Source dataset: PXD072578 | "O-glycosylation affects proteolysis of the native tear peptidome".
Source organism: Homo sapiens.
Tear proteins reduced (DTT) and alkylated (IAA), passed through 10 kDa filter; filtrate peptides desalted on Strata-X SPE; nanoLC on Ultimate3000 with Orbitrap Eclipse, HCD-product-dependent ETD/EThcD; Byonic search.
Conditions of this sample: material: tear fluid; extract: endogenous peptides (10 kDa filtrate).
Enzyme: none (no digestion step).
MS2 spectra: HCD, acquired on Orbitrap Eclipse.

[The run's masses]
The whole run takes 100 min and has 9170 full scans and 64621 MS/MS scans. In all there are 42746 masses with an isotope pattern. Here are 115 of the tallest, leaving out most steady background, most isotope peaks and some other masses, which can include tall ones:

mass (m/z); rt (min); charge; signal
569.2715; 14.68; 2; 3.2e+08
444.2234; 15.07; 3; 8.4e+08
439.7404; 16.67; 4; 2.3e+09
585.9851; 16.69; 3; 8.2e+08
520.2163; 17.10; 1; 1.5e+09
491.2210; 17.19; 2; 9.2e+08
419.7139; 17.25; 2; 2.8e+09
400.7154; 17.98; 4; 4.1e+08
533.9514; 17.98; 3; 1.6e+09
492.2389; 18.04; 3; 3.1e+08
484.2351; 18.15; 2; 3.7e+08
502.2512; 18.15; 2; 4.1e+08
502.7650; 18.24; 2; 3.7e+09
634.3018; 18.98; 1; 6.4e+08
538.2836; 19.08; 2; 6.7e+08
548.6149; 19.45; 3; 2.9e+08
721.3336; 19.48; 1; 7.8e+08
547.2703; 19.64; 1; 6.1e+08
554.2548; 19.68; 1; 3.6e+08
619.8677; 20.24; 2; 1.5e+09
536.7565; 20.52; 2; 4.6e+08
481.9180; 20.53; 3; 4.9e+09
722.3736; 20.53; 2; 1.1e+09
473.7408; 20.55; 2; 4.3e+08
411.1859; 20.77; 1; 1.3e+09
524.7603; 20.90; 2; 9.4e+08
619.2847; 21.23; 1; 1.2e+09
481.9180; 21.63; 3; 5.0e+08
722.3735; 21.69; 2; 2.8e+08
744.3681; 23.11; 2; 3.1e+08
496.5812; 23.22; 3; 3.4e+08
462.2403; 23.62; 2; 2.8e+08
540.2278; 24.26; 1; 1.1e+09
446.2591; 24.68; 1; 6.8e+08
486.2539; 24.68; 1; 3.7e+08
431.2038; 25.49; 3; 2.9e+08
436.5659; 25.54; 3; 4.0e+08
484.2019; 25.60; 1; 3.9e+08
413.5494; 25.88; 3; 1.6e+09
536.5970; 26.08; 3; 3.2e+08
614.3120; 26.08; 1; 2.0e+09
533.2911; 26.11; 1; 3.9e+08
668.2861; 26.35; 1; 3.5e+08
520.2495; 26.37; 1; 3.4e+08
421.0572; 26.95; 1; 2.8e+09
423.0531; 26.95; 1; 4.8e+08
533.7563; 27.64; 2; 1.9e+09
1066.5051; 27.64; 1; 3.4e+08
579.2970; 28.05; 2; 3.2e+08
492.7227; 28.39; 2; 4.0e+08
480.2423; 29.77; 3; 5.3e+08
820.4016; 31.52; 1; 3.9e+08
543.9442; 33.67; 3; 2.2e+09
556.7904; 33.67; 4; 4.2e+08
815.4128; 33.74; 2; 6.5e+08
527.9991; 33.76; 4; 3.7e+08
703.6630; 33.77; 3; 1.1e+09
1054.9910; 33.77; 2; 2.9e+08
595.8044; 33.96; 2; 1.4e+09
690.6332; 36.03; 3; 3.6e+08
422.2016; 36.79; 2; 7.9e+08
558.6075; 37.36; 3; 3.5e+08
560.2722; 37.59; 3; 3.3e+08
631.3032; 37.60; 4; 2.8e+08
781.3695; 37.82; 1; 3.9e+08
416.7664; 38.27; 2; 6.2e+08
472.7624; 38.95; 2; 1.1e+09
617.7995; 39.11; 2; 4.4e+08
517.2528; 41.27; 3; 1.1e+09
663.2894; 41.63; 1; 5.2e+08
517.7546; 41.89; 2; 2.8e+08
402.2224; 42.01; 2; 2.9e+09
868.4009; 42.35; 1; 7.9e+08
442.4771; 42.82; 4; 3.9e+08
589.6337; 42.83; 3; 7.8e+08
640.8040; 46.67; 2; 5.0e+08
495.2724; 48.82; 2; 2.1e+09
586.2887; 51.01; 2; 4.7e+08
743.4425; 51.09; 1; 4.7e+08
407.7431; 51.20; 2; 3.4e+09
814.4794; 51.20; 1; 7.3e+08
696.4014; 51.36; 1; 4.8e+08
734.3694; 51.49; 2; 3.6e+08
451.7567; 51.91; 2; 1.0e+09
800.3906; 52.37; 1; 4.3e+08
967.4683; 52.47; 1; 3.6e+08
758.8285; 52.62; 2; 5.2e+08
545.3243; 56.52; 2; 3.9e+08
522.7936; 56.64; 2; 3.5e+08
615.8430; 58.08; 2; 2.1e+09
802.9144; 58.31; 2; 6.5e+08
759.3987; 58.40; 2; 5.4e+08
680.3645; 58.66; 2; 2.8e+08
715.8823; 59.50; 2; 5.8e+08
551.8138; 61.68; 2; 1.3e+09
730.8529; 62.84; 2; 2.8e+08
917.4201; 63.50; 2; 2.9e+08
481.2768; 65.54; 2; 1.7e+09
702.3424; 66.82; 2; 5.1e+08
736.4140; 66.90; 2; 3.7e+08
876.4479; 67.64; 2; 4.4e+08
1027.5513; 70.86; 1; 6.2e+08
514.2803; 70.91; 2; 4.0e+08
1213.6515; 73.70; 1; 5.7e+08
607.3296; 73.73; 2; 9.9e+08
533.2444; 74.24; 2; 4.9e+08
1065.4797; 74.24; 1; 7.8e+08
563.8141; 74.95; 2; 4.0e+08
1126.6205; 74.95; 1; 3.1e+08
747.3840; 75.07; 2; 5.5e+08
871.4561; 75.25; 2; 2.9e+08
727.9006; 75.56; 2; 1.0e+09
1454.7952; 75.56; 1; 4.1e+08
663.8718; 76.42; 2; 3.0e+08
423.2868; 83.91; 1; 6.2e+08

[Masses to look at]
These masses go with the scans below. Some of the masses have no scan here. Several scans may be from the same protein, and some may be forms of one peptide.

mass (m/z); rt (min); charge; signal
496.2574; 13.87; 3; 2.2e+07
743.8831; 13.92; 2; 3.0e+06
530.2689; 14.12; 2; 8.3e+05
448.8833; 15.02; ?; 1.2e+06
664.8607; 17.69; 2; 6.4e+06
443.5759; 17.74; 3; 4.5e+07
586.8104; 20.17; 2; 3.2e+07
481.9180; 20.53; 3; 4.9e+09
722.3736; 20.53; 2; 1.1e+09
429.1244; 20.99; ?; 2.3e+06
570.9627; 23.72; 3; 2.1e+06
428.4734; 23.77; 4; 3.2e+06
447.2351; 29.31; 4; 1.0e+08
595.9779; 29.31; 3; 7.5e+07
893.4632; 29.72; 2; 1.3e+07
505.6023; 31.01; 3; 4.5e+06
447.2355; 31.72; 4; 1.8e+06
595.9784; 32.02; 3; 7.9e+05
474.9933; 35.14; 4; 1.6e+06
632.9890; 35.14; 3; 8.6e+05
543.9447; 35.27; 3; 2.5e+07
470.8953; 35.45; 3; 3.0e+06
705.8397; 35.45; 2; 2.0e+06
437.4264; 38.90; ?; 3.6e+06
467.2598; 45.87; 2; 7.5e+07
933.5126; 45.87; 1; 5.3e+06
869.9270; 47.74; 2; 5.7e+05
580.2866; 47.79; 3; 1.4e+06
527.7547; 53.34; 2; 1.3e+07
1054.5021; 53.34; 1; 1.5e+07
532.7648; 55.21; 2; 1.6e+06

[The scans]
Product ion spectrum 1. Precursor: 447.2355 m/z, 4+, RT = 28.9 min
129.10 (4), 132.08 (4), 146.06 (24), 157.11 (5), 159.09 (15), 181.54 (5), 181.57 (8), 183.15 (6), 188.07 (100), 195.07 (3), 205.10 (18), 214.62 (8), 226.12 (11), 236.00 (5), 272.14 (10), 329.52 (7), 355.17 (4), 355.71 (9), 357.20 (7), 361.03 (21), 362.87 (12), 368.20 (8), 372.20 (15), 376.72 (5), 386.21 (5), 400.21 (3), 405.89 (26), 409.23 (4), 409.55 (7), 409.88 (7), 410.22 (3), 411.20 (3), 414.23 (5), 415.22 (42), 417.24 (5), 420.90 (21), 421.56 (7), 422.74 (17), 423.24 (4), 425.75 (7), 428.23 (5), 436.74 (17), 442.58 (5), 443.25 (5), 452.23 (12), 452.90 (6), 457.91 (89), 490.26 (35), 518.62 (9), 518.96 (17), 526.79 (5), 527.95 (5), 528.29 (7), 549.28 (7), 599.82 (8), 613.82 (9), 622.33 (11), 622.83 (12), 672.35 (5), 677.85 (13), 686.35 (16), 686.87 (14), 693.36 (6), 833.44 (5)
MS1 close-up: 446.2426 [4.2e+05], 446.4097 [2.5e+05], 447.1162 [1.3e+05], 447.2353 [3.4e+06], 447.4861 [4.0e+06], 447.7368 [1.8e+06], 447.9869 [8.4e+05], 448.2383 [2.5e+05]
Sequence: RDRPARHPQEQPLW [99%]
Source protein: Proline-rich protein 4 (PRR4, Q16378)
Peaks accounted for: 159.09 (Imm-W), 205.10 (y1+), 214.62 (b3++), 226.12 (int(PQ)), 272.14 (b2+), 329.52 (b8+++), 368.20 (b6-NH3++), 372.20 (b9+++), 376.72 (b6++), 411.20 (b3-NH3+), 415.22 (b10+++), 428.23 (b3+), 436.74 (b7-NH3++), 457.91 (b11+++), 490.26 (b12+++), 527.95 (b13+++), 528.29 (b13+++ 13C), 549.28 (b9-NH3++), 613.82 (b10-NH3++), 622.33 (b10++), 622.83 (b10++ 13C), 677.85 (b11-NH3++), 686.35 (b11++), 693.36 (int(PQEQPL))

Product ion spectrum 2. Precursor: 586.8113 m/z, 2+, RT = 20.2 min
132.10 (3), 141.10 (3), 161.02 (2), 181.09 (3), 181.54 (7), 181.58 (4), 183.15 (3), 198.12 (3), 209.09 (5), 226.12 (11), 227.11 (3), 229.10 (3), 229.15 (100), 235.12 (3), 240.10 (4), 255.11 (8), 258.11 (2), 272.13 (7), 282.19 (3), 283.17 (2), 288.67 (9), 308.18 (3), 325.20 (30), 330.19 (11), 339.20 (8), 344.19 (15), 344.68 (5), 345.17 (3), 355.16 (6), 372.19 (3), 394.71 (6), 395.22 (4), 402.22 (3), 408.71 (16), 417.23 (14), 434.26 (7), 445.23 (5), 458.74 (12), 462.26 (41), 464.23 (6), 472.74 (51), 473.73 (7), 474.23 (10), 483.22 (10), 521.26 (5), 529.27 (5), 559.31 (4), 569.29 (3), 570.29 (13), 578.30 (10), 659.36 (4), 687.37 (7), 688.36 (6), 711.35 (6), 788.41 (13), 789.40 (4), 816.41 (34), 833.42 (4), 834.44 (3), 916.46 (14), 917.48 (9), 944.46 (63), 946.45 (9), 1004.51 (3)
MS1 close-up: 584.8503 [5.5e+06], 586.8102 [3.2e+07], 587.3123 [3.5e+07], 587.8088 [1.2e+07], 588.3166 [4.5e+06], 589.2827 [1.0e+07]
Sequence: PARHPQEQPL [99%]
Source protein: Proline-rich protein 4 (PRR4, Q16378)
Peaks accounted for: 132.10 (y1+), 141.10 (a2+), 198.12 (int(PQ-CO)), 226.12 (int(PQ)), 229.15 (y2+), 235.12 (int(HP)), 240.10 (int(QE-H2O)), 258.11 (int(QE)), 325.20 (b3+), 339.20 (y3-H2O+), 344.19 (b6++), 355.16 (int(PQE)), 408.71 (b7++), 434.26 (a4+), 445.23 (b4-NH3+), 462.26 (b4+), 464.23 (b8-NH3++), 472.74 (b8++), 483.22 (int(PQEQ)), 521.26 (b9++), 559.31 (b5+), 578.30 (precursor-NH3++), 687.37 (b6+), 788.41 (a7+), 816.41 (b7+), 944.46 (b8+)

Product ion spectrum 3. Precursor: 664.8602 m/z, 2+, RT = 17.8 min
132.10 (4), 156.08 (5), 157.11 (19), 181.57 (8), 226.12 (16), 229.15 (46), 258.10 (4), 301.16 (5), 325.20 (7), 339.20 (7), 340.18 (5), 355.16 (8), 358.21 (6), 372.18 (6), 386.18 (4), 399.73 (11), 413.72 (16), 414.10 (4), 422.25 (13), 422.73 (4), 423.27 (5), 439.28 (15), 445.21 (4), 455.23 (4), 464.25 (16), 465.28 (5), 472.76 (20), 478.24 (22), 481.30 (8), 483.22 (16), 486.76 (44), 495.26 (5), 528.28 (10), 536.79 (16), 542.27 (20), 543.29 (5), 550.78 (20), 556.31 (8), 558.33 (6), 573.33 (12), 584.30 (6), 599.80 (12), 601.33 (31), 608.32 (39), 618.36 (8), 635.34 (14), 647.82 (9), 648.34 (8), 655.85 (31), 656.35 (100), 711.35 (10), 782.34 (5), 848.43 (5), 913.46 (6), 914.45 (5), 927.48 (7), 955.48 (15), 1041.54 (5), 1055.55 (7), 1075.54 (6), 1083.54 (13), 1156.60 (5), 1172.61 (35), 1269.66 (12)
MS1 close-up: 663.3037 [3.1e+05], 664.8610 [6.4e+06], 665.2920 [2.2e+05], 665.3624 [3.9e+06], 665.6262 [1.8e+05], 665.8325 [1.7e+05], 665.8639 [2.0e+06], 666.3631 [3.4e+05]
Relative to scan 2, this peptide measures about 156.10 Da heavier. The peaks in common include scan 2's y1+ and y2+. Moved by the same mass, divided by the ion's charge: scan 2's b3+ to 481.30 (b4+ here), b4+ to 618.36 (b5+ here), b6++ to 422.25 (b7++ here), b7++ to 486.76 (b8++ here), b8++ to 550.78 (b9++ here).
Sequence: RPARHPQEQPL [99%]
Source protein: Proline-rich protein 4 (PRR4, Q16378)
Peaks accounted for: 132.10 (y1+), 226.12 (int(PQ)), 229.15 (y2+), 301.16 (b5-NH3++), 325.20 (b3+), 355.16 (int(PQE)), 358.21 (b6++), 413.72 (b7-NH3++), 422.25 (b7++), 478.24 (b8-NH3++), 481.30 (b4+), 483.22 (int(PQEQ)), 486.76 (b8++), 542.27 (b9-NH3++), 550.78 (b9++), 601.33 (b5-NH3+), 618.36 (b5+), 655.85 (precursor-H2O++), 656.35 (precursor-NH3++), 711.35 (y6+), 848.43 (y7+), 955.48 (b8-NH3+), 1075.54 (y9+), 1083.54 (b9-NH3+), 1172.61 (y10+)

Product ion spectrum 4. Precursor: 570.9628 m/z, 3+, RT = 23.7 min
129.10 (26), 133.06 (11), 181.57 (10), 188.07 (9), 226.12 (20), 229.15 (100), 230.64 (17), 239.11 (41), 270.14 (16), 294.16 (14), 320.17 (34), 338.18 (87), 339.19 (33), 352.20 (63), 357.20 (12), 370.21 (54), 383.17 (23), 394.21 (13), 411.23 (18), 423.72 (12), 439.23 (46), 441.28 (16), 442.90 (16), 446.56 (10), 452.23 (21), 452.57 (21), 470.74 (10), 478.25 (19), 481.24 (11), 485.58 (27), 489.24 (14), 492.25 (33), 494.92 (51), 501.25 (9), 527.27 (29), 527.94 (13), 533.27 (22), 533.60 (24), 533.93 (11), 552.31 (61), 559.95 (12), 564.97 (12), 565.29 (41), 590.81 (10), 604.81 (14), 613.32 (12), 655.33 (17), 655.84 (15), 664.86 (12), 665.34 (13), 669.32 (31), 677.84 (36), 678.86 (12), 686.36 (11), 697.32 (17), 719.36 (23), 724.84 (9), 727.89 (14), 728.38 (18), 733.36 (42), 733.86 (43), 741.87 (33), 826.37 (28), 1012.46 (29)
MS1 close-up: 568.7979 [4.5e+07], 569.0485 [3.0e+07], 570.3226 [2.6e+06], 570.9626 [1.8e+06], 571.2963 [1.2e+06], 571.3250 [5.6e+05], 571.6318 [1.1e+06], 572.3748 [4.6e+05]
Against scan 3, the neutral mass is about 382.16 Da heavier. Recurring here: that scan's y2+. Moved by the same mass, divided by the ion's charge: scan 3's b7++ to 613.32 (b10++ here), b8++ to 677.84 (b11++ here), b9++ to 741.87 (b12++ here).
Sequence: [Gln->pyro-Glu]-QRDRPARHPQEQPL [90%]
Source protein: Proline-rich protein 4 (PRR4, Q16378)
Peaks accounted for: 229.15 (y2+), 270.14 (b4++), 383.17 (b3+), 423.72 (b7-NH3++), 492.25 (b8-NH3++), 564.97 (precursor-H2O+++), 565.29 (precursor-NH3+++), 604.81 (b10-NH3++), 613.32 (b10++), 664.86 (y11++), 669.32 (b11-NH3++), 677.84 (b11++), 733.36 (b12-NH3++), 733.86 (b12-NH3++ 13C), 741.87 (b12++)

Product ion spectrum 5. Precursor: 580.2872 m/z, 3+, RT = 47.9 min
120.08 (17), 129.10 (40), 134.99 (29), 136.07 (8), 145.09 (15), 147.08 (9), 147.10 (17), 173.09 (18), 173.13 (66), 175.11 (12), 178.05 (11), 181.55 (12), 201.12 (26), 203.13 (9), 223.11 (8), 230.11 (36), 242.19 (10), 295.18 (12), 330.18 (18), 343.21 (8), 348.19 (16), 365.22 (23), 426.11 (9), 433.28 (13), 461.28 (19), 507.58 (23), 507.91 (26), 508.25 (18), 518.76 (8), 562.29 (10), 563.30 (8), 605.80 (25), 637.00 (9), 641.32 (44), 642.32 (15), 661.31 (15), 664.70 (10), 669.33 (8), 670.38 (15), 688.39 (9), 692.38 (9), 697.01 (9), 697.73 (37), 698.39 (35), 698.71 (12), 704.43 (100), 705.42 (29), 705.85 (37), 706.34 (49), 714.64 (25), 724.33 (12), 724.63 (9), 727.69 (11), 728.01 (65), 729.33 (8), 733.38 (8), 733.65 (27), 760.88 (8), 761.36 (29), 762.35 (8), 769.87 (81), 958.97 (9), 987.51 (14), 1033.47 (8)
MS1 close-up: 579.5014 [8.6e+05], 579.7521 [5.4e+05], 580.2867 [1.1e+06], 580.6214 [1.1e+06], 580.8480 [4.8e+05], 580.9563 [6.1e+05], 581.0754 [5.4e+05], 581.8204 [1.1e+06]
Sequence: SLQEASSFFQRDRPA [99%]
Source protein: Proline-rich protein 4 (PRR4, Q16378)
Peaks accounted for: 120.08 (Imm-F), 173.13 (a2+), 343.21 (y3+), 518.76 (y8++), 562.29 (y9++), 605.80 (y10++), 641.32 (b11++), 705.85 (y12++), 760.88 (y13-H2O++), 761.36 (y13-NH3++), 769.87 (y13++)

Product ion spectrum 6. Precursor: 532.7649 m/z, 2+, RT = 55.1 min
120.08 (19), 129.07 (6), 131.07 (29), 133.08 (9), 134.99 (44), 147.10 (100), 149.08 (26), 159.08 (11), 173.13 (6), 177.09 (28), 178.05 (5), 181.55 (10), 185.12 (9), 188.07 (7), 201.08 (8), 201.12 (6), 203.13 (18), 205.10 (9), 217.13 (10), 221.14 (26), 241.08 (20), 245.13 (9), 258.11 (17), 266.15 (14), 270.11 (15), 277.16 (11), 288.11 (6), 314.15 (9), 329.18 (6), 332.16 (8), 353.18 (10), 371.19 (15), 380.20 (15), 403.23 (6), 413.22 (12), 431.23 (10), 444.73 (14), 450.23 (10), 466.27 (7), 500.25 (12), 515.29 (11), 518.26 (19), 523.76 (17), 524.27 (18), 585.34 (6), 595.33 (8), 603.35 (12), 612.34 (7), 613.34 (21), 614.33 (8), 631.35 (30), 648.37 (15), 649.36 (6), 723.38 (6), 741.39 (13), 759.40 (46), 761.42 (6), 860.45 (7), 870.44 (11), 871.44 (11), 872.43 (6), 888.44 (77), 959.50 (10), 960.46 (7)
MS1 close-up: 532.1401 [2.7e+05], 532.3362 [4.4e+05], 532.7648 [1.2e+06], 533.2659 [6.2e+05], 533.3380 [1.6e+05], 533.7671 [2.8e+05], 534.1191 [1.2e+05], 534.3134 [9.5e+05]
Sequence: FPSVSLQEAS [90%]; else PFSVSLQEAS [5%]
These differ by one swap of neighbours.
Source protein: Proline-rich protein 4 (PRR4, Q16378)
Peaks accounted for, taking the likeliest candidate: 120.08 (Imm-F), 159.08 (y2-H2O+), 177.09 (y2+), 217.13 (a2+), 245.13 (b2+), 288.11 (y3-H2O+), 314.15 (b3-H2O+), 332.16 (b3+), 353.18 (int(LQE-H2O)), 371.19 (int(LQE)), 403.23 (a4+), 413.22 (b4-H2O+), 431.23 (b4+), 500.25 (b5-H2O+), 518.26 (b5+), 523.76 (precursor-H2O++), 524.27 (precursor-H2O++ 13C), 603.35 (a6+), 612.34 (int(PSVSLQ)), 613.34 (b6-H2O+), 631.35 (b6+), 741.39 (b7-H2O+), 759.40 (b7+), 860.45 (a8+), 870.44 (b8-H2O+), 871.44 (b8-NH3+), 888.44 (b8+), 959.50 (b9+)

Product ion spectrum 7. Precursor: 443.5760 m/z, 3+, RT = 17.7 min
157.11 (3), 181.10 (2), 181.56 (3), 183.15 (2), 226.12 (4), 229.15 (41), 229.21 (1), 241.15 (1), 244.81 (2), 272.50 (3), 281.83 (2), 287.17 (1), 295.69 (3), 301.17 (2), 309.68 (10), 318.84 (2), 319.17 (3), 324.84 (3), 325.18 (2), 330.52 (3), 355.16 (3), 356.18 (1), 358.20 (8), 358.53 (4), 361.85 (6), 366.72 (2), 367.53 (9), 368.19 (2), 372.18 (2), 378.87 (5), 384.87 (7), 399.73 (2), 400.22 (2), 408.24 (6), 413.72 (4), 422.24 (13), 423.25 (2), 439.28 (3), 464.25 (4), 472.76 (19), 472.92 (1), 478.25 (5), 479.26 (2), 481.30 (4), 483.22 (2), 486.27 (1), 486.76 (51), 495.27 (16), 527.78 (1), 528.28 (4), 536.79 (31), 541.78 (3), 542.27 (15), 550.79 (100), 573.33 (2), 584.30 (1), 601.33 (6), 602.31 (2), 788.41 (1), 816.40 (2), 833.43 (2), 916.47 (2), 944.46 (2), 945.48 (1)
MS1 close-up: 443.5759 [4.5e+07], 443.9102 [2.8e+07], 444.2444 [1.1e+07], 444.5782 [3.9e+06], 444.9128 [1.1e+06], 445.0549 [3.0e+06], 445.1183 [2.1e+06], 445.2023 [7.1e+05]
The same neutral mass as scan 3, at another charge and at about the same time. Recurring here: scan 3's b4+, b7++, b8++, b9++ and y2+.
Sequence: RPARHPQEQPL [99%]
Source protein: Proline-rich protein 4 (PRR4, Q16378)
Peaks accounted for: 226.12 (int(PQ)), 229.15 (y2+), 241.15 (b4++), 301.17 (b5-NH3++), 309.68 (b5++), 413.72 (b7-NH3++), 422.24 (b7++), 478.25 (b8-NH3++), 481.30 (b4+), 486.76 (b8++), 541.78 (b9-H2O++), 542.27 (b9-NH3++), 550.79 (b9++), 601.33 (b5-NH3+)

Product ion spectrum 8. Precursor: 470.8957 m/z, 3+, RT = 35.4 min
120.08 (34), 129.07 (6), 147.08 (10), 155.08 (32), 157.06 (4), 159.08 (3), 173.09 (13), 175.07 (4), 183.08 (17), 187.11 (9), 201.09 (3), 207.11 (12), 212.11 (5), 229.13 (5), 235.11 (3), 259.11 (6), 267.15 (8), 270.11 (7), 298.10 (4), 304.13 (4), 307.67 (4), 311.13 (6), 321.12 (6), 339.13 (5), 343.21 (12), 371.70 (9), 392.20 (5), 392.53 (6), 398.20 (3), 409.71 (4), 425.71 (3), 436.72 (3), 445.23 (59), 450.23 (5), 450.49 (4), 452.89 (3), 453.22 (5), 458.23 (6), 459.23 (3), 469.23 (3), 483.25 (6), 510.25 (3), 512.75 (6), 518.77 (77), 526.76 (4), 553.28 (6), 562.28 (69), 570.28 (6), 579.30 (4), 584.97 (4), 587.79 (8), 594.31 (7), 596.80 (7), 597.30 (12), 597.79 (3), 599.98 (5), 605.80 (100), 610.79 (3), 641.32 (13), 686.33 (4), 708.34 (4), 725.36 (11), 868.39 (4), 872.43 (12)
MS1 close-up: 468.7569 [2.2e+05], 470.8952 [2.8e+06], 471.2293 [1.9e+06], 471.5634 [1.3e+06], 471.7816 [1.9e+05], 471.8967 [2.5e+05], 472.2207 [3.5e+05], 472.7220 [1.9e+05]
Relative to scan 5, the neutral mass is about 328.17 Da lighter. The peaks in common include scan 5's y3+, y8++, y9++ and y10++.
Sequence: EASSFFQRDRPA [99%]
Source protein: Proline-rich protein 4 (PRR4, Q16378)
Peaks accounted for: 120.08 (Imm-F), 147.08 (int(SS-CO)), 157.06 (int(SS-H2O)), 159.08 (int(AS)), 173.09 (a2+), 175.07 (int(SS)), 183.08 (b2-H2O+), 187.11 (y2+), 201.09 (b2+), 207.11 (int(SF-CO)), 235.11 (int(SF)), 270.11 (b3-H2O+), 307.67 (y5++), 343.21 (y3+), 371.70 (y6++), 436.72 (y7-NH3++), 445.23 (y7++), 458.23 (y4+), 510.25 (y8-NH3++), 518.77 (y8++), 553.28 (y9-H2O++), 562.28 (y9++), 596.80 (y10-H2O++), 605.80 (y10++), 641.32 (y11++), 725.36 (y6-NH3+), 872.43 (y7-NH3+)

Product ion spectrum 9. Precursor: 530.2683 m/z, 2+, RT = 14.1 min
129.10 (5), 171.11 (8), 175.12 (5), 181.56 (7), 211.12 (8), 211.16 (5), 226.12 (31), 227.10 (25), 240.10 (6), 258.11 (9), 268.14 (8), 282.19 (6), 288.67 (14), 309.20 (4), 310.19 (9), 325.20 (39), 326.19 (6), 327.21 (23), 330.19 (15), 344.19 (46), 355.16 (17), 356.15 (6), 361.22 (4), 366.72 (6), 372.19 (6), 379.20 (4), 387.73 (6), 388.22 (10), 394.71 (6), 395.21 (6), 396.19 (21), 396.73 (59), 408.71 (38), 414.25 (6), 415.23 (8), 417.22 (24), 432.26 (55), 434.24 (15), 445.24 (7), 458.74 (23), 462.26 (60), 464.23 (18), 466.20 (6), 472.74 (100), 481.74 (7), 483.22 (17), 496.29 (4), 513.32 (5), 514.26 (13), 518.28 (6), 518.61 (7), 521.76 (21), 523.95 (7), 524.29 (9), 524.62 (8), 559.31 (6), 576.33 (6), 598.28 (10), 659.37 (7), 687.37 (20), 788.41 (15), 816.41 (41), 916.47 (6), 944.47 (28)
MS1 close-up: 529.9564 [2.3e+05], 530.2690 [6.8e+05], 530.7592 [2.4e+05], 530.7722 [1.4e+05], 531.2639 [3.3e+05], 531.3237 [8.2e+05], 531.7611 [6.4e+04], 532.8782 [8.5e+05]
Compared with scan 2, this peptide measures about 113.09 Da lighter. Recurring here: that scan's b4+, b5+, b6+, b6++, b7+, b7++, b8+ and b8++.
Sequence: PARHPQEQP [99%]
Source protein: Proline-rich protein 4 (PRR4, Q16378)
Peaks accounted for: 226.12 (y2-H2O+), 227.10 (y2-NH3+), 240.10 (int(QE-H2O)), 258.11 (int(QE)), 325.20 (b3+), 344.19 (b6++), 355.16 (y3-H2O+), 408.71 (b7++), 462.26 (b4+), 464.23 (b8-NH3++), 472.74 (b8++), 481.74 (y8++), 483.22 (y4-H2O+), 521.76 (precursor-NH3++), 559.31 (b5+), 598.28 (y5+), 659.37 (a6+), 687.37 (b6+), 788.41 (a7+), 816.41 (b7+), 944.47 (b8+)

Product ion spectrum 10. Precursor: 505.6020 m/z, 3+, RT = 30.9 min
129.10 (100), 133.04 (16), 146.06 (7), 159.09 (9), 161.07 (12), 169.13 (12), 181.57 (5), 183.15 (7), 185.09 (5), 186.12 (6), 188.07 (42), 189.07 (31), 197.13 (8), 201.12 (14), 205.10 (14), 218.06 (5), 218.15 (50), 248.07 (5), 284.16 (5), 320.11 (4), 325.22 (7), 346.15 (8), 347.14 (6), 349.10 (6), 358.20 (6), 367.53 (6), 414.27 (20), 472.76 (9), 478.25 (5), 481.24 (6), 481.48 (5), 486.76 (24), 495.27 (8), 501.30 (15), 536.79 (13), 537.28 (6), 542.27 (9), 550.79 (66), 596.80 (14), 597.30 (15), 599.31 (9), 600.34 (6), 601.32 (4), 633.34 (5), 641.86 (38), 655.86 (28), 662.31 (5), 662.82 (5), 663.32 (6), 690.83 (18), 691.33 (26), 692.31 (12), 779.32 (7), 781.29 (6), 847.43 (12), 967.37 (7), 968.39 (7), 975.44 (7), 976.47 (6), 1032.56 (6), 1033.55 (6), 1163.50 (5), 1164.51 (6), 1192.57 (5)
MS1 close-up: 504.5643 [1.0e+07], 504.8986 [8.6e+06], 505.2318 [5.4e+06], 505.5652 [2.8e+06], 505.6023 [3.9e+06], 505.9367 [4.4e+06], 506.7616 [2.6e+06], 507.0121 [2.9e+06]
Against scan 3, the neutral mass is about 186.08 Da heavier. The peaks in common include that scan's b6++, b8++ and b9++.
Sequence: RPARHPQEQPLW [90%]
Source protein: Proline-rich protein 4 (PRR4, Q16378)
Peaks accounted for: 159.09 (Imm-W), 205.10 (y1+), 358.20 (b6++), 478.25 (b8-NH3++), 486.76 (b8++), 542.27 (b9-NH3++), 550.79 (b9++), 599.31 (b10++), 600.34 (b5-H2O+), 655.86 (b11++)
Apparently also in the isolation window: MGMC[Carbamidomethyl]GKSC[Carbamidomethyl]VSPVKA (3+), giving 189.07 (b2+), 218.15 (y2+), 320.11 (b3+), 414.27 (y4+), 501.30 (y5+), 847.43 (y8+), 1192.57 (y11+)

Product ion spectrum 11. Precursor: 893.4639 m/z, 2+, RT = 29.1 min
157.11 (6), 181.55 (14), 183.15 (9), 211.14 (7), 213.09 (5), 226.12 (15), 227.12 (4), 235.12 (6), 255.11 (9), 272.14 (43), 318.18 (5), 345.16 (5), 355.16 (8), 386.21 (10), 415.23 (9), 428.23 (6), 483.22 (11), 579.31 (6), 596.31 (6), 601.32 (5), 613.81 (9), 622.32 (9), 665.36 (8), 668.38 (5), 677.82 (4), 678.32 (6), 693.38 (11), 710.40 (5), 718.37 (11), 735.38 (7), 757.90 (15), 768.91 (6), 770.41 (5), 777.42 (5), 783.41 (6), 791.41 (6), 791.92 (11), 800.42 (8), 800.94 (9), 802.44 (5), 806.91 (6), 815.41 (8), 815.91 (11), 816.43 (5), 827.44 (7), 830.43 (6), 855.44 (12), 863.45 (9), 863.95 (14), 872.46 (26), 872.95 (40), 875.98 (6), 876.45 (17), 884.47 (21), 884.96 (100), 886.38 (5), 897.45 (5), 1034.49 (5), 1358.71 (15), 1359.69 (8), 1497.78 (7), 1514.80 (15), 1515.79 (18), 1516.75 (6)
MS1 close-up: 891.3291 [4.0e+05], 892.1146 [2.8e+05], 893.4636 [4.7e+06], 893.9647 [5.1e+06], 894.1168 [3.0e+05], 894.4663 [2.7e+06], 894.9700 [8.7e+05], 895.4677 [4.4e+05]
Same neutral mass as scan 1, at another charge and at about the same time. Recurring here: scan 1's b2+, b3+ and b10++.
Sequence: RDRPARHPQEQPLW [99%]
Source protein: Proline-rich protein 4 (PRR4, Q16378)
Peaks accounted for: 183.15 (int(PL-CO)), 211.14 (int(PL)), 226.12 (int(PQ)), 235.12 (int(HP)), 255.11 (b2-NH3+), 272.14 (b2+), 318.18 (y2+), 355.16 (int(PQE)), 415.23 (y3+), 428.23 (b3+), 579.31 (b5-NH3+), 613.81 (b10-NH3++), 622.32 (b10++), 757.90 (y12++), 791.41 (b13++), 806.91 (y13-NH3++), 815.41 (y13++), 815.91 (y13++ 13C), 872.46 (b7-NH3+), 884.47 (precursor-H2O++), 884.96 (precursor-NH3++), 897.45 (y7+), 1034.49 (y8+), 1358.71 (y11+), 1497.78 (y12-NH3+), 1514.80 (y12+)

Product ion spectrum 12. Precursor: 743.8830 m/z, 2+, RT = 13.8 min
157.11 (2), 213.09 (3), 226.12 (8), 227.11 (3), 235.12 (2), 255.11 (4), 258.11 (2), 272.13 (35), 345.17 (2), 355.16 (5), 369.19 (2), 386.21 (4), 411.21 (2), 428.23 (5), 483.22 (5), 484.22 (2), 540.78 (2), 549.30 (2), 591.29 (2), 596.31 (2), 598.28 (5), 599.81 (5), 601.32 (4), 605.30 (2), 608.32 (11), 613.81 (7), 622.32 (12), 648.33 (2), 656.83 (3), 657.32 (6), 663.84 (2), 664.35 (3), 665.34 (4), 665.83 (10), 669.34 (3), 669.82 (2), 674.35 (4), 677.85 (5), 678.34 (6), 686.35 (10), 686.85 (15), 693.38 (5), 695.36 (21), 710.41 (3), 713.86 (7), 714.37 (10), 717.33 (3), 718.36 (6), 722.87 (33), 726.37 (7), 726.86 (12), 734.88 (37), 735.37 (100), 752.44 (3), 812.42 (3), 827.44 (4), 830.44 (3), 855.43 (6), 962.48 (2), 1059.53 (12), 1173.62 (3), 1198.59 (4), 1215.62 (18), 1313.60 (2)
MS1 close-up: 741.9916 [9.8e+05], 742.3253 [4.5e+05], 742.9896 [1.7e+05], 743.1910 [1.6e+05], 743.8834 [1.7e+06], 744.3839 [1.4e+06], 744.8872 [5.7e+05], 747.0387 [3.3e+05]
Compared with scan 1, the neutral mass is about 299.16 Da lighter. Shared peaks include scan 1's b2+, b3+, b10++ and b11++.
Sequence: RDRPARHPQEQP [99%]
Source protein: Proline-rich protein 4 (PRR4, Q16378)
Peaks accounted for: 226.12 (y2-H2O+), 227.11 (y2-NH3+), 235.12 (int(HP)), 255.11 (b2-NH3+), 258.11 (int(QE)), 272.13 (b2+), 355.16 (y3-H2O+), 411.21 (b3-NH3+), 428.23 (b3+), 483.22 (y4-H2O+), 549.30 (b9-NH3++), 598.28 (y5+), 599.81 (y10-NH3++), 608.32 (y10++), 613.81 (b10-NH3++), 622.32 (b10++), 656.83 (y11-H2O++), 657.32 (y11-NH3++), 665.83 (y11++), 677.85 (b11-NH3++), 686.35 (b11++), 686.85 (b11++ 13C), 717.33 (y6-H2O+), 734.88 (precursor-H2O++), 735.37 (precursor-NH3++), 752.44 (b6+), 962.48 (y8+), 1059.53 (y9+), 1198.59 (y10-NH3+), 1215.62 (y10+)

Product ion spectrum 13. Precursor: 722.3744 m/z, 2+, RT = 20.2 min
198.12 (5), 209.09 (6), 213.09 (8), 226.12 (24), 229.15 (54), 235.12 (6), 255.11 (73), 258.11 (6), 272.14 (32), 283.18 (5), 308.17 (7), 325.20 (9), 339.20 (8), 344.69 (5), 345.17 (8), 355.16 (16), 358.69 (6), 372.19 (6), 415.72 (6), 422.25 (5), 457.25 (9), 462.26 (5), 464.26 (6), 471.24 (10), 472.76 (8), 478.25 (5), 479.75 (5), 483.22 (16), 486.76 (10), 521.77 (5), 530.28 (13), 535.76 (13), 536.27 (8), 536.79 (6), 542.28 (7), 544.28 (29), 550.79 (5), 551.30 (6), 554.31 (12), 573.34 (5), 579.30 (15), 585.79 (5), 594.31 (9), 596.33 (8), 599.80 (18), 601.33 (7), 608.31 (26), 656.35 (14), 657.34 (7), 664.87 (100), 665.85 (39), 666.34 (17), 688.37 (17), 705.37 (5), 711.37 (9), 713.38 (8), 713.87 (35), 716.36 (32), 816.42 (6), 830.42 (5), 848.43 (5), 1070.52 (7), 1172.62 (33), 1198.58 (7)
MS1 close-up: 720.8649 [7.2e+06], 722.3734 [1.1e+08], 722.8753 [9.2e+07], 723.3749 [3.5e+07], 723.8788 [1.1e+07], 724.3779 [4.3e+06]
Relative to scan 7, the neutral mass is about 115.03 Da heavier. The peaks in common include that scan's y2+. Moved by the same mass, divided by the ion's charge: that scan's b4+ to 596.33 (b5+ here), b7++ to 479.75 (b8++ here), b8++ to 544.28 (b9++ here), b9++ to 608.31 (b10++ here).
Sequence: DRPARHPQEQPL [99%]
Source protein: Proline-rich protein 4 (PRR4, Q16378)
Peaks accounted for: 198.12 (int(PQ-CO)), 226.12 (int(PQ)), 229.15 (y2+), 235.12 (int(HP)), 255.11 (b2-NH3+), 258.11 (int(QE)), 272.14 (b2+), 325.20 (int(RPA)), 339.20 (y3-H2O+), 355.16 (int(PQE)), 358.69 (b6-NH3++), 415.72 (b7++), 462.26 (int(PARH)), 471.24 (b8-NH3++), 479.75 (b8++), 483.22 (int(PQEQ)), 535.76 (b9-NH3++), 544.28 (b9++), 579.30 (b5-NH3+), 596.33 (b5+), 599.80 (b10-NH3++), 608.31 (b10++), 656.35 (y11-NH3++), 664.87 (y11++), 711.37 (y6+), 713.38 (precursor-H2O++), 713.87 (precursor-NH3++), 716.36 (b6-NH3+), 848.43 (y7+), 1070.52 (b9-NH3+), 1172.62 (y10+), 1198.58 (b10-NH3+)

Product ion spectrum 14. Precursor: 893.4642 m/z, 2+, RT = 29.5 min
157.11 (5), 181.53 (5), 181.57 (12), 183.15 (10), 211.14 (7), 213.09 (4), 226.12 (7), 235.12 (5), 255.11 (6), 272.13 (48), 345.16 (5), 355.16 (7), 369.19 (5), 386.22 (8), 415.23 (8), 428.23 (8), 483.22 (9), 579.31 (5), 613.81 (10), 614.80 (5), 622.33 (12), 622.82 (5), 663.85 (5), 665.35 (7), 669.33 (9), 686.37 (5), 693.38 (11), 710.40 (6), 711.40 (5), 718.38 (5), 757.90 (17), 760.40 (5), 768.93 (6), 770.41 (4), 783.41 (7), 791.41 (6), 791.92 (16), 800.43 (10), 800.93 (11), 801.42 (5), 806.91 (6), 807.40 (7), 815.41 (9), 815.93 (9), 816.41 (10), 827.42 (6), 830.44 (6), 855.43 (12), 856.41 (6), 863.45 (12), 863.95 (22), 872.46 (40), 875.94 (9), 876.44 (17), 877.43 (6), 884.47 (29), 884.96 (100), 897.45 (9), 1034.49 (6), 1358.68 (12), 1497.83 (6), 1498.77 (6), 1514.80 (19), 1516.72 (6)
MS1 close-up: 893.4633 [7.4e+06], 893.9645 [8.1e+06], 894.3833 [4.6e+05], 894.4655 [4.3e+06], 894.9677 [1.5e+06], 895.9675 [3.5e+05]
The same precursor as scan 11 and at about the same time. Recurring here: that scan's b10++, b13++, y3+, y7+, y8+, y12+, y12++ and y13++.
Sequence: RDRPARHPQEQPLW [99%]
Source protein: Proline-rich protein 4 (PRR4, Q16378)
Peaks accounted for: 183.15 (int(PL-CO)), 211.14 (int(PL)), 226.12 (int(PQ)), 255.11 (b2-NH3+), 272.13 (b2+), 355.16 (int(PQE)), 415.23 (y3+), 428.23 (b3+), 579.31 (b5-NH3+), 613.81 (b10-NH3++), 622.33 (b10++), 622.82 (y10-NH3++), 757.90 (y12++), 791.41 (b13++), 806.91 (y13-NH3++), 807.40 (y13-NH3++ 13C), 815.41 (y13++), 872.46 (b7-NH3+), 884.47 (precursor-H2O++), 884.96 (precursor-NH3++), 897.45 (y7+), 1034.49 (y8+), 1358.68 (y11+), 1514.80 (y12+)

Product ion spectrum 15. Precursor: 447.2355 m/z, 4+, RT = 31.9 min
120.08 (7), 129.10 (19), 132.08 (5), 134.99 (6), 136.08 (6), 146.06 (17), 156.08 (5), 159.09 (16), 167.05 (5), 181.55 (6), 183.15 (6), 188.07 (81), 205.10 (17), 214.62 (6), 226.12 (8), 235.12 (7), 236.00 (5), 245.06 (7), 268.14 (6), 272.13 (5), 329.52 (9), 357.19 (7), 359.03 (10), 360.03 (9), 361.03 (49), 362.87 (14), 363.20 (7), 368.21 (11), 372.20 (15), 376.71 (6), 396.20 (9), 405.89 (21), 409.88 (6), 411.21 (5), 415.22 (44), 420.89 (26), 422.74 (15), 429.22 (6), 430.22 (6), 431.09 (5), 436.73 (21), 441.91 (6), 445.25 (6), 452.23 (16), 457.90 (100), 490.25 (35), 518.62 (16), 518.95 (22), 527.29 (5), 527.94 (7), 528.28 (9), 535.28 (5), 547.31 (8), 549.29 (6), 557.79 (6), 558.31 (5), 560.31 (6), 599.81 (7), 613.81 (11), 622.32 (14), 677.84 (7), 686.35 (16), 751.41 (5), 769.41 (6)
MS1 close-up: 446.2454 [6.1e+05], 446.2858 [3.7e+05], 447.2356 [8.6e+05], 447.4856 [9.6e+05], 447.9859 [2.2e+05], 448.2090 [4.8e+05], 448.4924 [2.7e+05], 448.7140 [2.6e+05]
Same precursor as scan 1, but 3 min later. The peaks in common include scan 1's b9+++, b10++, b10+++, b11++, b11+++, b12+++, b13+++ and y1+.
Sequence: RDRPARHPQEQPLW [99%]
Source protein: Proline-rich protein 4 (PRR4, Q16378)
Peaks accounted for: 159.09 (Imm-W), 205.10 (y1+), 214.62 (b3++), 226.12 (int(PQ)), 235.12 (int(HP)), 272.13 (b2+), 329.52 (b8+++), 368.21 (b6-NH3++), 372.20 (b9+++), 376.71 (b6++), 411.21 (b3-NH3+), 415.22 (b10+++), 436.73 (b7-NH3++), 445.25 (b7++), 457.90 (b11+++), 490.25 (b12+++), 527.94 (b13+++), 528.28 (b13+++ 13C), 549.29 (b9-NH3++), 557.79 (b9++), 613.81 (b10-NH3++), 622.32 (b10++), 677.84 (b11-NH3++), 686.35 (b11++)

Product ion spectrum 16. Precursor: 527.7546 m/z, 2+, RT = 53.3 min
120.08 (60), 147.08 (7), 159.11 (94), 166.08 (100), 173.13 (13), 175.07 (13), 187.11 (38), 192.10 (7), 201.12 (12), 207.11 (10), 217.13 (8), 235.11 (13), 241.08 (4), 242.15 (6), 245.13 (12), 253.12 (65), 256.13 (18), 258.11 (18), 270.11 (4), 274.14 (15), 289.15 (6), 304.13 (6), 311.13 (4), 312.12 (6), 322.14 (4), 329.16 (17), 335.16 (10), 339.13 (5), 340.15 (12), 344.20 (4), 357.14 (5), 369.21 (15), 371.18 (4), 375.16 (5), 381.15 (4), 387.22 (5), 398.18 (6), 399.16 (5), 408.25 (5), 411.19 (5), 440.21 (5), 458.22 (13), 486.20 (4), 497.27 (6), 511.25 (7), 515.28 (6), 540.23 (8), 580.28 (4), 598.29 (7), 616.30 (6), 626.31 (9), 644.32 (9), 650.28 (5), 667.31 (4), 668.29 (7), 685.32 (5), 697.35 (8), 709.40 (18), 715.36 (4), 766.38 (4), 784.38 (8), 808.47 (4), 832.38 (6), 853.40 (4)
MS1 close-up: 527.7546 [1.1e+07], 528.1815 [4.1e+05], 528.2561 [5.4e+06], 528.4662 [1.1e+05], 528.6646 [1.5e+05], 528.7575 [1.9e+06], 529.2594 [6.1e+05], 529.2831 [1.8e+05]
Sequence: SVSLQEASSF [99%]
Source protein: Proline-rich protein 4 (PRR4, Q16378)
Peaks accounted for: 120.08 (Imm-F), 147.08 (int(SS-CO)), 159.11 (a2+), 166.08 (y1+), 173.13 (int(SL-CO)), 175.07 (int(SS)), 187.11 (b2+), 201.12 (int(SL)), 235.11 (y2-H2O+), 242.15 (int(LQ)), 253.12 (y2+), 256.13 (b3-H2O+), 258.11 (int(QE)), 274.14 (b3+), 322.14 (y3-H2O+), 340.15 (y3+), 369.21 (b4-H2O+), 387.22 (b4+), 411.19 (y4+), 458.22 (int(SLQE)), 497.27 (b5-H2O+), 515.28 (b5+), 540.23 (y5+), 626.31 (b6-H2O+), 644.32 (b6+), 650.28 (y6-H2O+), 668.29 (y6+), 697.35 (b7-H2O+), 715.36 (b7+), 784.38 (b8-H2O+)

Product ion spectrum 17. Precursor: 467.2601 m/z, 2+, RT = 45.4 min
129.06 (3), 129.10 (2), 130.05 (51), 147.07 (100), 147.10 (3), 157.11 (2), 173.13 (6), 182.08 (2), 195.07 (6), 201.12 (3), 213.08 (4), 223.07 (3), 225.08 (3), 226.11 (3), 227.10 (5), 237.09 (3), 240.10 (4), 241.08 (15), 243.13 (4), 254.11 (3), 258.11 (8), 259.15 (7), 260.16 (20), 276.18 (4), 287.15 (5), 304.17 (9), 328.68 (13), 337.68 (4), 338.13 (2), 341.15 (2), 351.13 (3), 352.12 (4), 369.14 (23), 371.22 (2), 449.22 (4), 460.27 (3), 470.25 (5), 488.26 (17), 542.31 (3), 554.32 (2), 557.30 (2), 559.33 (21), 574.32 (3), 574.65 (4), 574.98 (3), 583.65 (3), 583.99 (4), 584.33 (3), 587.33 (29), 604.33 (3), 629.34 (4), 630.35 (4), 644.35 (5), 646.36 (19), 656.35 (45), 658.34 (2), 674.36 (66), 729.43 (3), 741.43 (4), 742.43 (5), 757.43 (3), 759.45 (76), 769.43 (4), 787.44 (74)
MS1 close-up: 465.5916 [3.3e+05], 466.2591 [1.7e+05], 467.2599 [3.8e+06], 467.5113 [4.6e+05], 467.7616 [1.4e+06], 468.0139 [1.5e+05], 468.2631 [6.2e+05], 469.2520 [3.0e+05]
Sequence: RFPSVSLQ [99%]
Source protein: Proline-rich protein 4 (PRR4, Q16378)
Peaks accounted for: 130.05 (y1-NH3+), 147.07 (y1+), 201.12 (int(SL)), 243.13 (y2-NH3+), 260.16 (y2+), 276.18 (a2+), 287.15 (b2-NH3+), 304.17 (b2+), 328.68 (b6-H2O++), 337.68 (b6++), 460.27 (a4+), 470.25 (b4-H2O+), 488.26 (b4+), 559.33 (a5+), 587.33 (b5+), 646.36 (a6+), 656.35 (b6-H2O+), 674.36 (b6+), 759.45 (a7+), 769.43 (b7-H2O+), 787.44 (b7+)

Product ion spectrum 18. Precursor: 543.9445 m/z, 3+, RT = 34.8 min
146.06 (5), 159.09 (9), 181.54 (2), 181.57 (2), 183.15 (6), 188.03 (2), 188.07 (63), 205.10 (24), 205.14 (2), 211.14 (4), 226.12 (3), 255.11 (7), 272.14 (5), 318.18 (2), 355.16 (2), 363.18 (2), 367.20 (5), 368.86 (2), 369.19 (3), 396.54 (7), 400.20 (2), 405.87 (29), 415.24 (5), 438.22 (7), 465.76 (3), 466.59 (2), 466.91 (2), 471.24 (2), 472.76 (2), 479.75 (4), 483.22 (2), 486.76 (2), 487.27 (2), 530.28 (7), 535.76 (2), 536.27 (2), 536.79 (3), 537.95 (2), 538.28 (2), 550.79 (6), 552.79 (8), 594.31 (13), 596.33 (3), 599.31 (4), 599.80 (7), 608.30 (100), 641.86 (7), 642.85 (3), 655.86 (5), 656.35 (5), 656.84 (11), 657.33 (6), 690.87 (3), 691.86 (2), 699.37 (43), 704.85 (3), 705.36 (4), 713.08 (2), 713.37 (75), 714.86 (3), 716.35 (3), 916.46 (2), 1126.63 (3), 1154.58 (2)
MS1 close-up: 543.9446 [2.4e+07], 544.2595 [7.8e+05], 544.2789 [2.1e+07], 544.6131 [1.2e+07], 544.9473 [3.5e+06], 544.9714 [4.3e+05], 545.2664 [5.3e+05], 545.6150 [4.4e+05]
Relative to scan 10, this peptide measures about 115.03 Da heavier. Recurring here: that scan's y1+. Moved by the same mass, divided by the ion's charge: scan 10's b9++ to 608.30 (b10++ here), b10++ to 656.84 (b11++ here), b11++ to 713.37 (b12++ here).
Sequence: DRPARHPQEQPLW [99%]
Source protein: Proline-rich protein 4 (PRR4, Q16378)
Peaks accounted for: 159.09 (Imm-W), 183.15 (int(PL-CO)), 205.10 (y1+), 211.14 (int(PL)), 226.12 (int(PQ)), 255.11 (b2-NH3+), 272.14 (b2+), 318.18 (y2+), 355.16 (int(PQE)), 367.20 (b6++), 369.19 (b3+), 415.24 (y3+), 471.24 (b8-NH3++), 479.75 (b8++), 483.22 (int(PQEQ)), 535.76 (b9-NH3++), 537.95 (precursor-H2O+++), 538.28 (precursor-NH3+++), 596.33 (b5+), 599.80 (b10-NH3++), 608.30 (b10++), 656.84 (b11++), 704.85 (b12-NH3++), 705.36 (b12-NH3++ 13C), 713.37 (b12++), 716.35 (b6-NH3+)

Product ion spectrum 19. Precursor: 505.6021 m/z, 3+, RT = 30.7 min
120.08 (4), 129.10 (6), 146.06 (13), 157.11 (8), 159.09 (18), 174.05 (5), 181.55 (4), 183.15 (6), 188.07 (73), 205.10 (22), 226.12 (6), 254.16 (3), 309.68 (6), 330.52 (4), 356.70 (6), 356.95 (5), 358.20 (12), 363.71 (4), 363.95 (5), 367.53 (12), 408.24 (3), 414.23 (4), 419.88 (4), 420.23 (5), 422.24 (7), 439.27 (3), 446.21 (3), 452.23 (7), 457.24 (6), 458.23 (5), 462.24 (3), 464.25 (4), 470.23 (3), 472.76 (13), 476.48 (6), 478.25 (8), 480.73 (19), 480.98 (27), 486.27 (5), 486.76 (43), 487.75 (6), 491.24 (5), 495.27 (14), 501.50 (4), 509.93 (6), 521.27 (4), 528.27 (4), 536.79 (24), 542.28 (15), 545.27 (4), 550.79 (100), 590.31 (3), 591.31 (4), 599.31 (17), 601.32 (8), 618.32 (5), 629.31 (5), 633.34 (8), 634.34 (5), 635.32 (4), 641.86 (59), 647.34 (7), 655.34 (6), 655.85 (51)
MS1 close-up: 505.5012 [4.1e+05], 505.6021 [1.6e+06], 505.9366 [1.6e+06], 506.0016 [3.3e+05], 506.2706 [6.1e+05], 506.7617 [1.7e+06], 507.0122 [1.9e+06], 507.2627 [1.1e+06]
The same precursor as scan 10 and at about the same time. Shared peaks include scan 10's b8++, b9++, b10++, b11++ and y1+.
Sequence: RPARHPQEQPLW [99%]
Source protein: Proline-rich protein 4 (PRR4, Q16378)
Peaks accounted for: 159.09 (Imm-W), 205.10 (y1+), 254.16 (b2+), 309.68 (b5++), 422.24 (b7++), 478.25 (b8-NH3++), 486.76 (b8++), 542.28 (b9-NH3++), 550.79 (b9++), 590.31 (b10-H2O++), 599.31 (b10++), 601.32 (b5-NH3+), 647.34 (b11-NH3++), 655.85 (b11++)

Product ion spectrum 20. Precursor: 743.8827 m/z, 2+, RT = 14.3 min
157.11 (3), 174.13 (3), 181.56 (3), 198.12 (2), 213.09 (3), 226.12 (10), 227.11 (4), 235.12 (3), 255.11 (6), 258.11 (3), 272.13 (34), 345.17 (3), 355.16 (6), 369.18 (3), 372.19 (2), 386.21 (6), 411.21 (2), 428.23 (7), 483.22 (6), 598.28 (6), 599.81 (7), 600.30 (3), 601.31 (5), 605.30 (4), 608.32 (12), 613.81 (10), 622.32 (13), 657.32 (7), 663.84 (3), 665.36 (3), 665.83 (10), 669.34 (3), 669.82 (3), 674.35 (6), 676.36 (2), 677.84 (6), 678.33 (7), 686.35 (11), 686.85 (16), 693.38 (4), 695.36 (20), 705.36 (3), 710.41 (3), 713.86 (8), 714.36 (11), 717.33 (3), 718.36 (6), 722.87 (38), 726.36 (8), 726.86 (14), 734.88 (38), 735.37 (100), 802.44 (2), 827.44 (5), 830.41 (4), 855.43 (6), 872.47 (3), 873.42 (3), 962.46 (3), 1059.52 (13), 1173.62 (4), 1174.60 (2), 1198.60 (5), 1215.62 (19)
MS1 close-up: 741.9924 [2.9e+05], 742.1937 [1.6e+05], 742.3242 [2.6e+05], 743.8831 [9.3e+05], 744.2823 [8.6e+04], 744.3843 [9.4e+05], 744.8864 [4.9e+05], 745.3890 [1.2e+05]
The same precursor as scan 12. The peaks in common include scan 12's b10++, b11++, y5+, y8+, y9+, y10+, y10++ and y11++.
Sequence: RDRPARHPQEQP [99%]
Source protein: Proline-rich protein 4 (PRR4, Q16378)
Peaks accounted for: 226.12 (y2-H2O+), 227.11 (y2-NH3+), 235.12 (int(HP)), 255.11 (b2-NH3+), 258.11 (int(QE)), 272.13 (b2+), 355.16 (y3-H2O+), 411.21 (b3-NH3+), 428.23 (b3+), 483.22 (y4-H2O+), 598.28 (y5+), 599.81 (y10-NH3++), 608.32 (y10++), 613.81 (b10-NH3++), 622.32 (b10++), 657.32 (y11-NH3++), 665.83 (y11++), 677.84 (b11-NH3++), 686.35 (b11++), 717.33 (y6-H2O+), 734.88 (precursor-H2O++), 735.37 (precursor-NH3++), 872.47 (b7-NH3+), 873.42 (y7-H2O+), 962.46 (y8+), 1059.52 (y9+), 1198.60 (y10-NH3+), 1215.62 (y10+)

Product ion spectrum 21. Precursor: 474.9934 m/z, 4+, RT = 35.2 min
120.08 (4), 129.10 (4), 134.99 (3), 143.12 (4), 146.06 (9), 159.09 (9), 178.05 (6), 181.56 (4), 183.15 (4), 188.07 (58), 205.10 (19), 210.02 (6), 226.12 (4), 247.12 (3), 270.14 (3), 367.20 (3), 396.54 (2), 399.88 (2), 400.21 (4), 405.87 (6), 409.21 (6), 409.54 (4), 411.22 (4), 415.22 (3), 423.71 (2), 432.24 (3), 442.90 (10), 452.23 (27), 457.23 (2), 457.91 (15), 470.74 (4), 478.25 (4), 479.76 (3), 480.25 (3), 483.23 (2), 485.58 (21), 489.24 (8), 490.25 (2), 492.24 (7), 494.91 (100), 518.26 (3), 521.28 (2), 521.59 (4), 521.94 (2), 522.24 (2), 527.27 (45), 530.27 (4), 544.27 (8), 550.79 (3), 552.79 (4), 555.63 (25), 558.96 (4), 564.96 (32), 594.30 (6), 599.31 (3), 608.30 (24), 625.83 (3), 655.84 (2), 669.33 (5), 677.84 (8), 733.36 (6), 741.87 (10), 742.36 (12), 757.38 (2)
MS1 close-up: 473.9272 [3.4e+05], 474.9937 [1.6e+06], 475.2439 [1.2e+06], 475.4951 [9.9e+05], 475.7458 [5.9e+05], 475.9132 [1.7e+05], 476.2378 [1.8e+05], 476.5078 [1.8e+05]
Relative to scan 4, the neutral mass is about 186.08 Da heavier. Recurring here: scan 4's b4++, b11++ and b12++.
Sequence: [Gln->pyro-Glu]-QRDRPARHPQEQPLW [99%]
Source protein: Proline-rich protein 4 (PRR4, Q16378)
Peaks accounted for: 159.09 (Imm-W), 205.10 (y1+), 226.12 (int(PQ)), 270.14 (b4++), 409.21 (b10+++), 432.24 (b7++), 452.23 (b11+++), 492.24 (b8-NH3++), 494.91 (b12+++), 522.24 (b4-NH3+), 527.27 (b13+++), 564.96 (b14+++), 669.33 (b11-NH3++), 677.84 (b11++), 733.36 (b12-NH3++), 741.87 (b12++), 742.36 (b12++ 13C)

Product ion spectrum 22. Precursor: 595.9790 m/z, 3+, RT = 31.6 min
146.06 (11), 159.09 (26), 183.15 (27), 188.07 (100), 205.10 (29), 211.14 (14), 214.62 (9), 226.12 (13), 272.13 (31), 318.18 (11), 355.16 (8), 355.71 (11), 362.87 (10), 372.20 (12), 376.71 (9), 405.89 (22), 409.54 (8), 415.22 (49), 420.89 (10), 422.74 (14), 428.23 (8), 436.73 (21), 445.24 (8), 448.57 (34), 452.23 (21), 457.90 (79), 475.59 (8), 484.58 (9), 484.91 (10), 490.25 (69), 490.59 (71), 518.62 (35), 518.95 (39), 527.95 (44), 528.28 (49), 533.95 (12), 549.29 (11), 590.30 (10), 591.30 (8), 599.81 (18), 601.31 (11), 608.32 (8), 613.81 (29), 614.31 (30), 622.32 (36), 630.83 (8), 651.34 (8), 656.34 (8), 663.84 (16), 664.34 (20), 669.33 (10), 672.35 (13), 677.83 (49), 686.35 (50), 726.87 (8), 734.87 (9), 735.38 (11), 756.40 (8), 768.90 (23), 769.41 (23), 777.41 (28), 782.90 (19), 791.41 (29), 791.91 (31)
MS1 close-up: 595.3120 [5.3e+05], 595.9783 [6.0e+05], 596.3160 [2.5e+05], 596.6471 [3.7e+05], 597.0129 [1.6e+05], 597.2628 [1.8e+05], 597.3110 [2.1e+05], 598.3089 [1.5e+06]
Same neutral mass as scan 14, at another charge, but 2 min later. The peaks in common include that scan's b2+, b10++ and b13++.
Sequence: RDRPARHPQEQPLW [99%]
Source protein: Proline-rich protein 4 (PRR4, Q16378)
Peaks accounted for: 159.09 (Imm-W), 205.10 (y1+), 214.62 (b3++), 272.13 (b2+), 318.18 (y2+), 355.16 (int(PQE)), 376.71 (b6++), 436.73 (b7-NH3++), 445.24 (b7++), 549.29 (b9-NH3++), 590.30 (precursor-NH3+++), 613.81 (b10-NH3++), 614.31 (b10-NH3++ 13C), 622.32 (b10++), 677.83 (b11-NH3++), 686.35 (b11++), 734.87 (b12++), 782.90 (b13-NH3++), 791.41 (b13++), 791.91 (b13++ 13C)

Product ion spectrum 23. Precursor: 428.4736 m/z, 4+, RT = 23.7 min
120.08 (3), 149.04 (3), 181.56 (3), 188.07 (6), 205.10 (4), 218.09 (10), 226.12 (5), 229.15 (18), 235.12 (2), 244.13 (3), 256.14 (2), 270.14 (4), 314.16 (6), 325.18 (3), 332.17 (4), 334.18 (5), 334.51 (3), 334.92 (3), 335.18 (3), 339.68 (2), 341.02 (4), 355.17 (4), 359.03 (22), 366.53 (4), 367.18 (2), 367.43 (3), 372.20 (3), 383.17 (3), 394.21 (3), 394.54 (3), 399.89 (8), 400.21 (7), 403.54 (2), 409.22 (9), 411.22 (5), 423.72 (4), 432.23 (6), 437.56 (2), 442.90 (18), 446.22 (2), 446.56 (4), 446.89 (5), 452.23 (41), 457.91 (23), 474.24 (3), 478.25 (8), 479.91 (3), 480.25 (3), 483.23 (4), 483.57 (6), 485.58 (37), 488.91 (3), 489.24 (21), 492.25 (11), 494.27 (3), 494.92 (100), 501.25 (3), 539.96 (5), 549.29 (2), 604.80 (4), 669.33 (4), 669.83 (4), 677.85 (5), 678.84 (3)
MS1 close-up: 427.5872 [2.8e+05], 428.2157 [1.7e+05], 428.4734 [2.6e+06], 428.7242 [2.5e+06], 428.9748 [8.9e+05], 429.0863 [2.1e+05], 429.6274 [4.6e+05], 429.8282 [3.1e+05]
Same neutral mass as scan 4, at another charge and at about the same time. The peaks in common include scan 4's b3+, b4++, b11++ and y2+.
Sequence: [Gln->pyro-Glu]-QRDRPARHPQEQPL [99%]
Source protein: Proline-rich protein 4 (PRR4, Q16378)
Peaks accounted for: 226.12 (int(PQ)), 229.15 (y2+), 235.12 (int(HP)), 270.14 (b4++), 334.18 (b8+++), 366.53 (b9+++), 383.17 (b3+), 409.22 (b10+++), 423.72 (b7-NH3++), 432.23 (b7++), 452.23 (b11+++), 492.25 (b8-NH3++), 494.92 (b12+++), 549.29 (b9++), 604.80 (b10-NH3++), 669.33 (b11-NH3++), 677.85 (b11++)

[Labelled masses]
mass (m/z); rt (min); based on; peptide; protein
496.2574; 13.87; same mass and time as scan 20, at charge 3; RDRPARHPQEQP; PRR4
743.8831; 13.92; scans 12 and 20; RDRPARHPQEQP; PRR4
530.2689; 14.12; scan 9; PARHPQEQP; PRR4
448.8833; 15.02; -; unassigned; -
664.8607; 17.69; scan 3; RPARHPQEQPL; PRR4
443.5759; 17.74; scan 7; RPARHPQEQPL; PRR4
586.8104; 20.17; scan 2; PARHPQEQPL; PRR4
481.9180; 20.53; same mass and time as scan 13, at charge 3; DRPARHPQEQPL; PRR4
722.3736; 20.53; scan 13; DRPARHPQEQPL; PRR4
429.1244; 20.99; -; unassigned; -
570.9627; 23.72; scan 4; [Gln->pyro-Glu]-QRDRPARHPQEQPL; PRR4
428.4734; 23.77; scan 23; [Gln->pyro-Glu]-QRDRPARHPQEQPL; PRR4
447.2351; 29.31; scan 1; RDRPARHPQEQPLW; PRR4
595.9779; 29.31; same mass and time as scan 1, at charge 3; RDRPARHPQEQPLW; PRR4
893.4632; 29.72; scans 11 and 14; RDRPARHPQEQPLW; PRR4
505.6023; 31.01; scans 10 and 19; RPARHPQEQPLW; PRR4
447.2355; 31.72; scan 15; RDRPARHPQEQPLW; PRR4
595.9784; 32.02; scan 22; RDRPARHPQEQPLW; PRR4
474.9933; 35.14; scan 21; [Gln->pyro-Glu]-QRDRPARHPQEQPLW; PRR4
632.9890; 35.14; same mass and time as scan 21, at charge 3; [Gln->pyro-Glu]-QRDRPARHPQEQPLW; PRR4
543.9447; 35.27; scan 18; DRPARHPQEQPLW; PRR4
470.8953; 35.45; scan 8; EASSFFQRDRPA; PRR4
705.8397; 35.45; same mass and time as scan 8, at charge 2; EASSFFQRDRPA; PRR4
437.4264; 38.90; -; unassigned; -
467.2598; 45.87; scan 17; RFPSVSLQ; PRR4
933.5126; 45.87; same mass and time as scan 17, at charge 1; RFPSVSLQ; PRR4
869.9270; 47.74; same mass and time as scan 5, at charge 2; SLQEASSFFQRDRPA; PRR4
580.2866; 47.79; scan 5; SLQEASSFFQRDRPA; PRR4
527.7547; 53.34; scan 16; SVSLQEASSF; PRR4
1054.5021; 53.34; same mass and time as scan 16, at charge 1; SVSLQEASSF; PRR4
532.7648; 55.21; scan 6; FPSVSLQEAS; PRR4

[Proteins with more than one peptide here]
- Scans 1, 2, 3, 4, 5, 6, 7, 8, 9, 10, 11, 12, 13, 14, 15, 16, 17, 18, 19, 20, 21, 22 and 23: 15 peptides of Proline-rich protein 4 (PRR4, Q16378). These scans cover residues 106-134 of its 134 residues.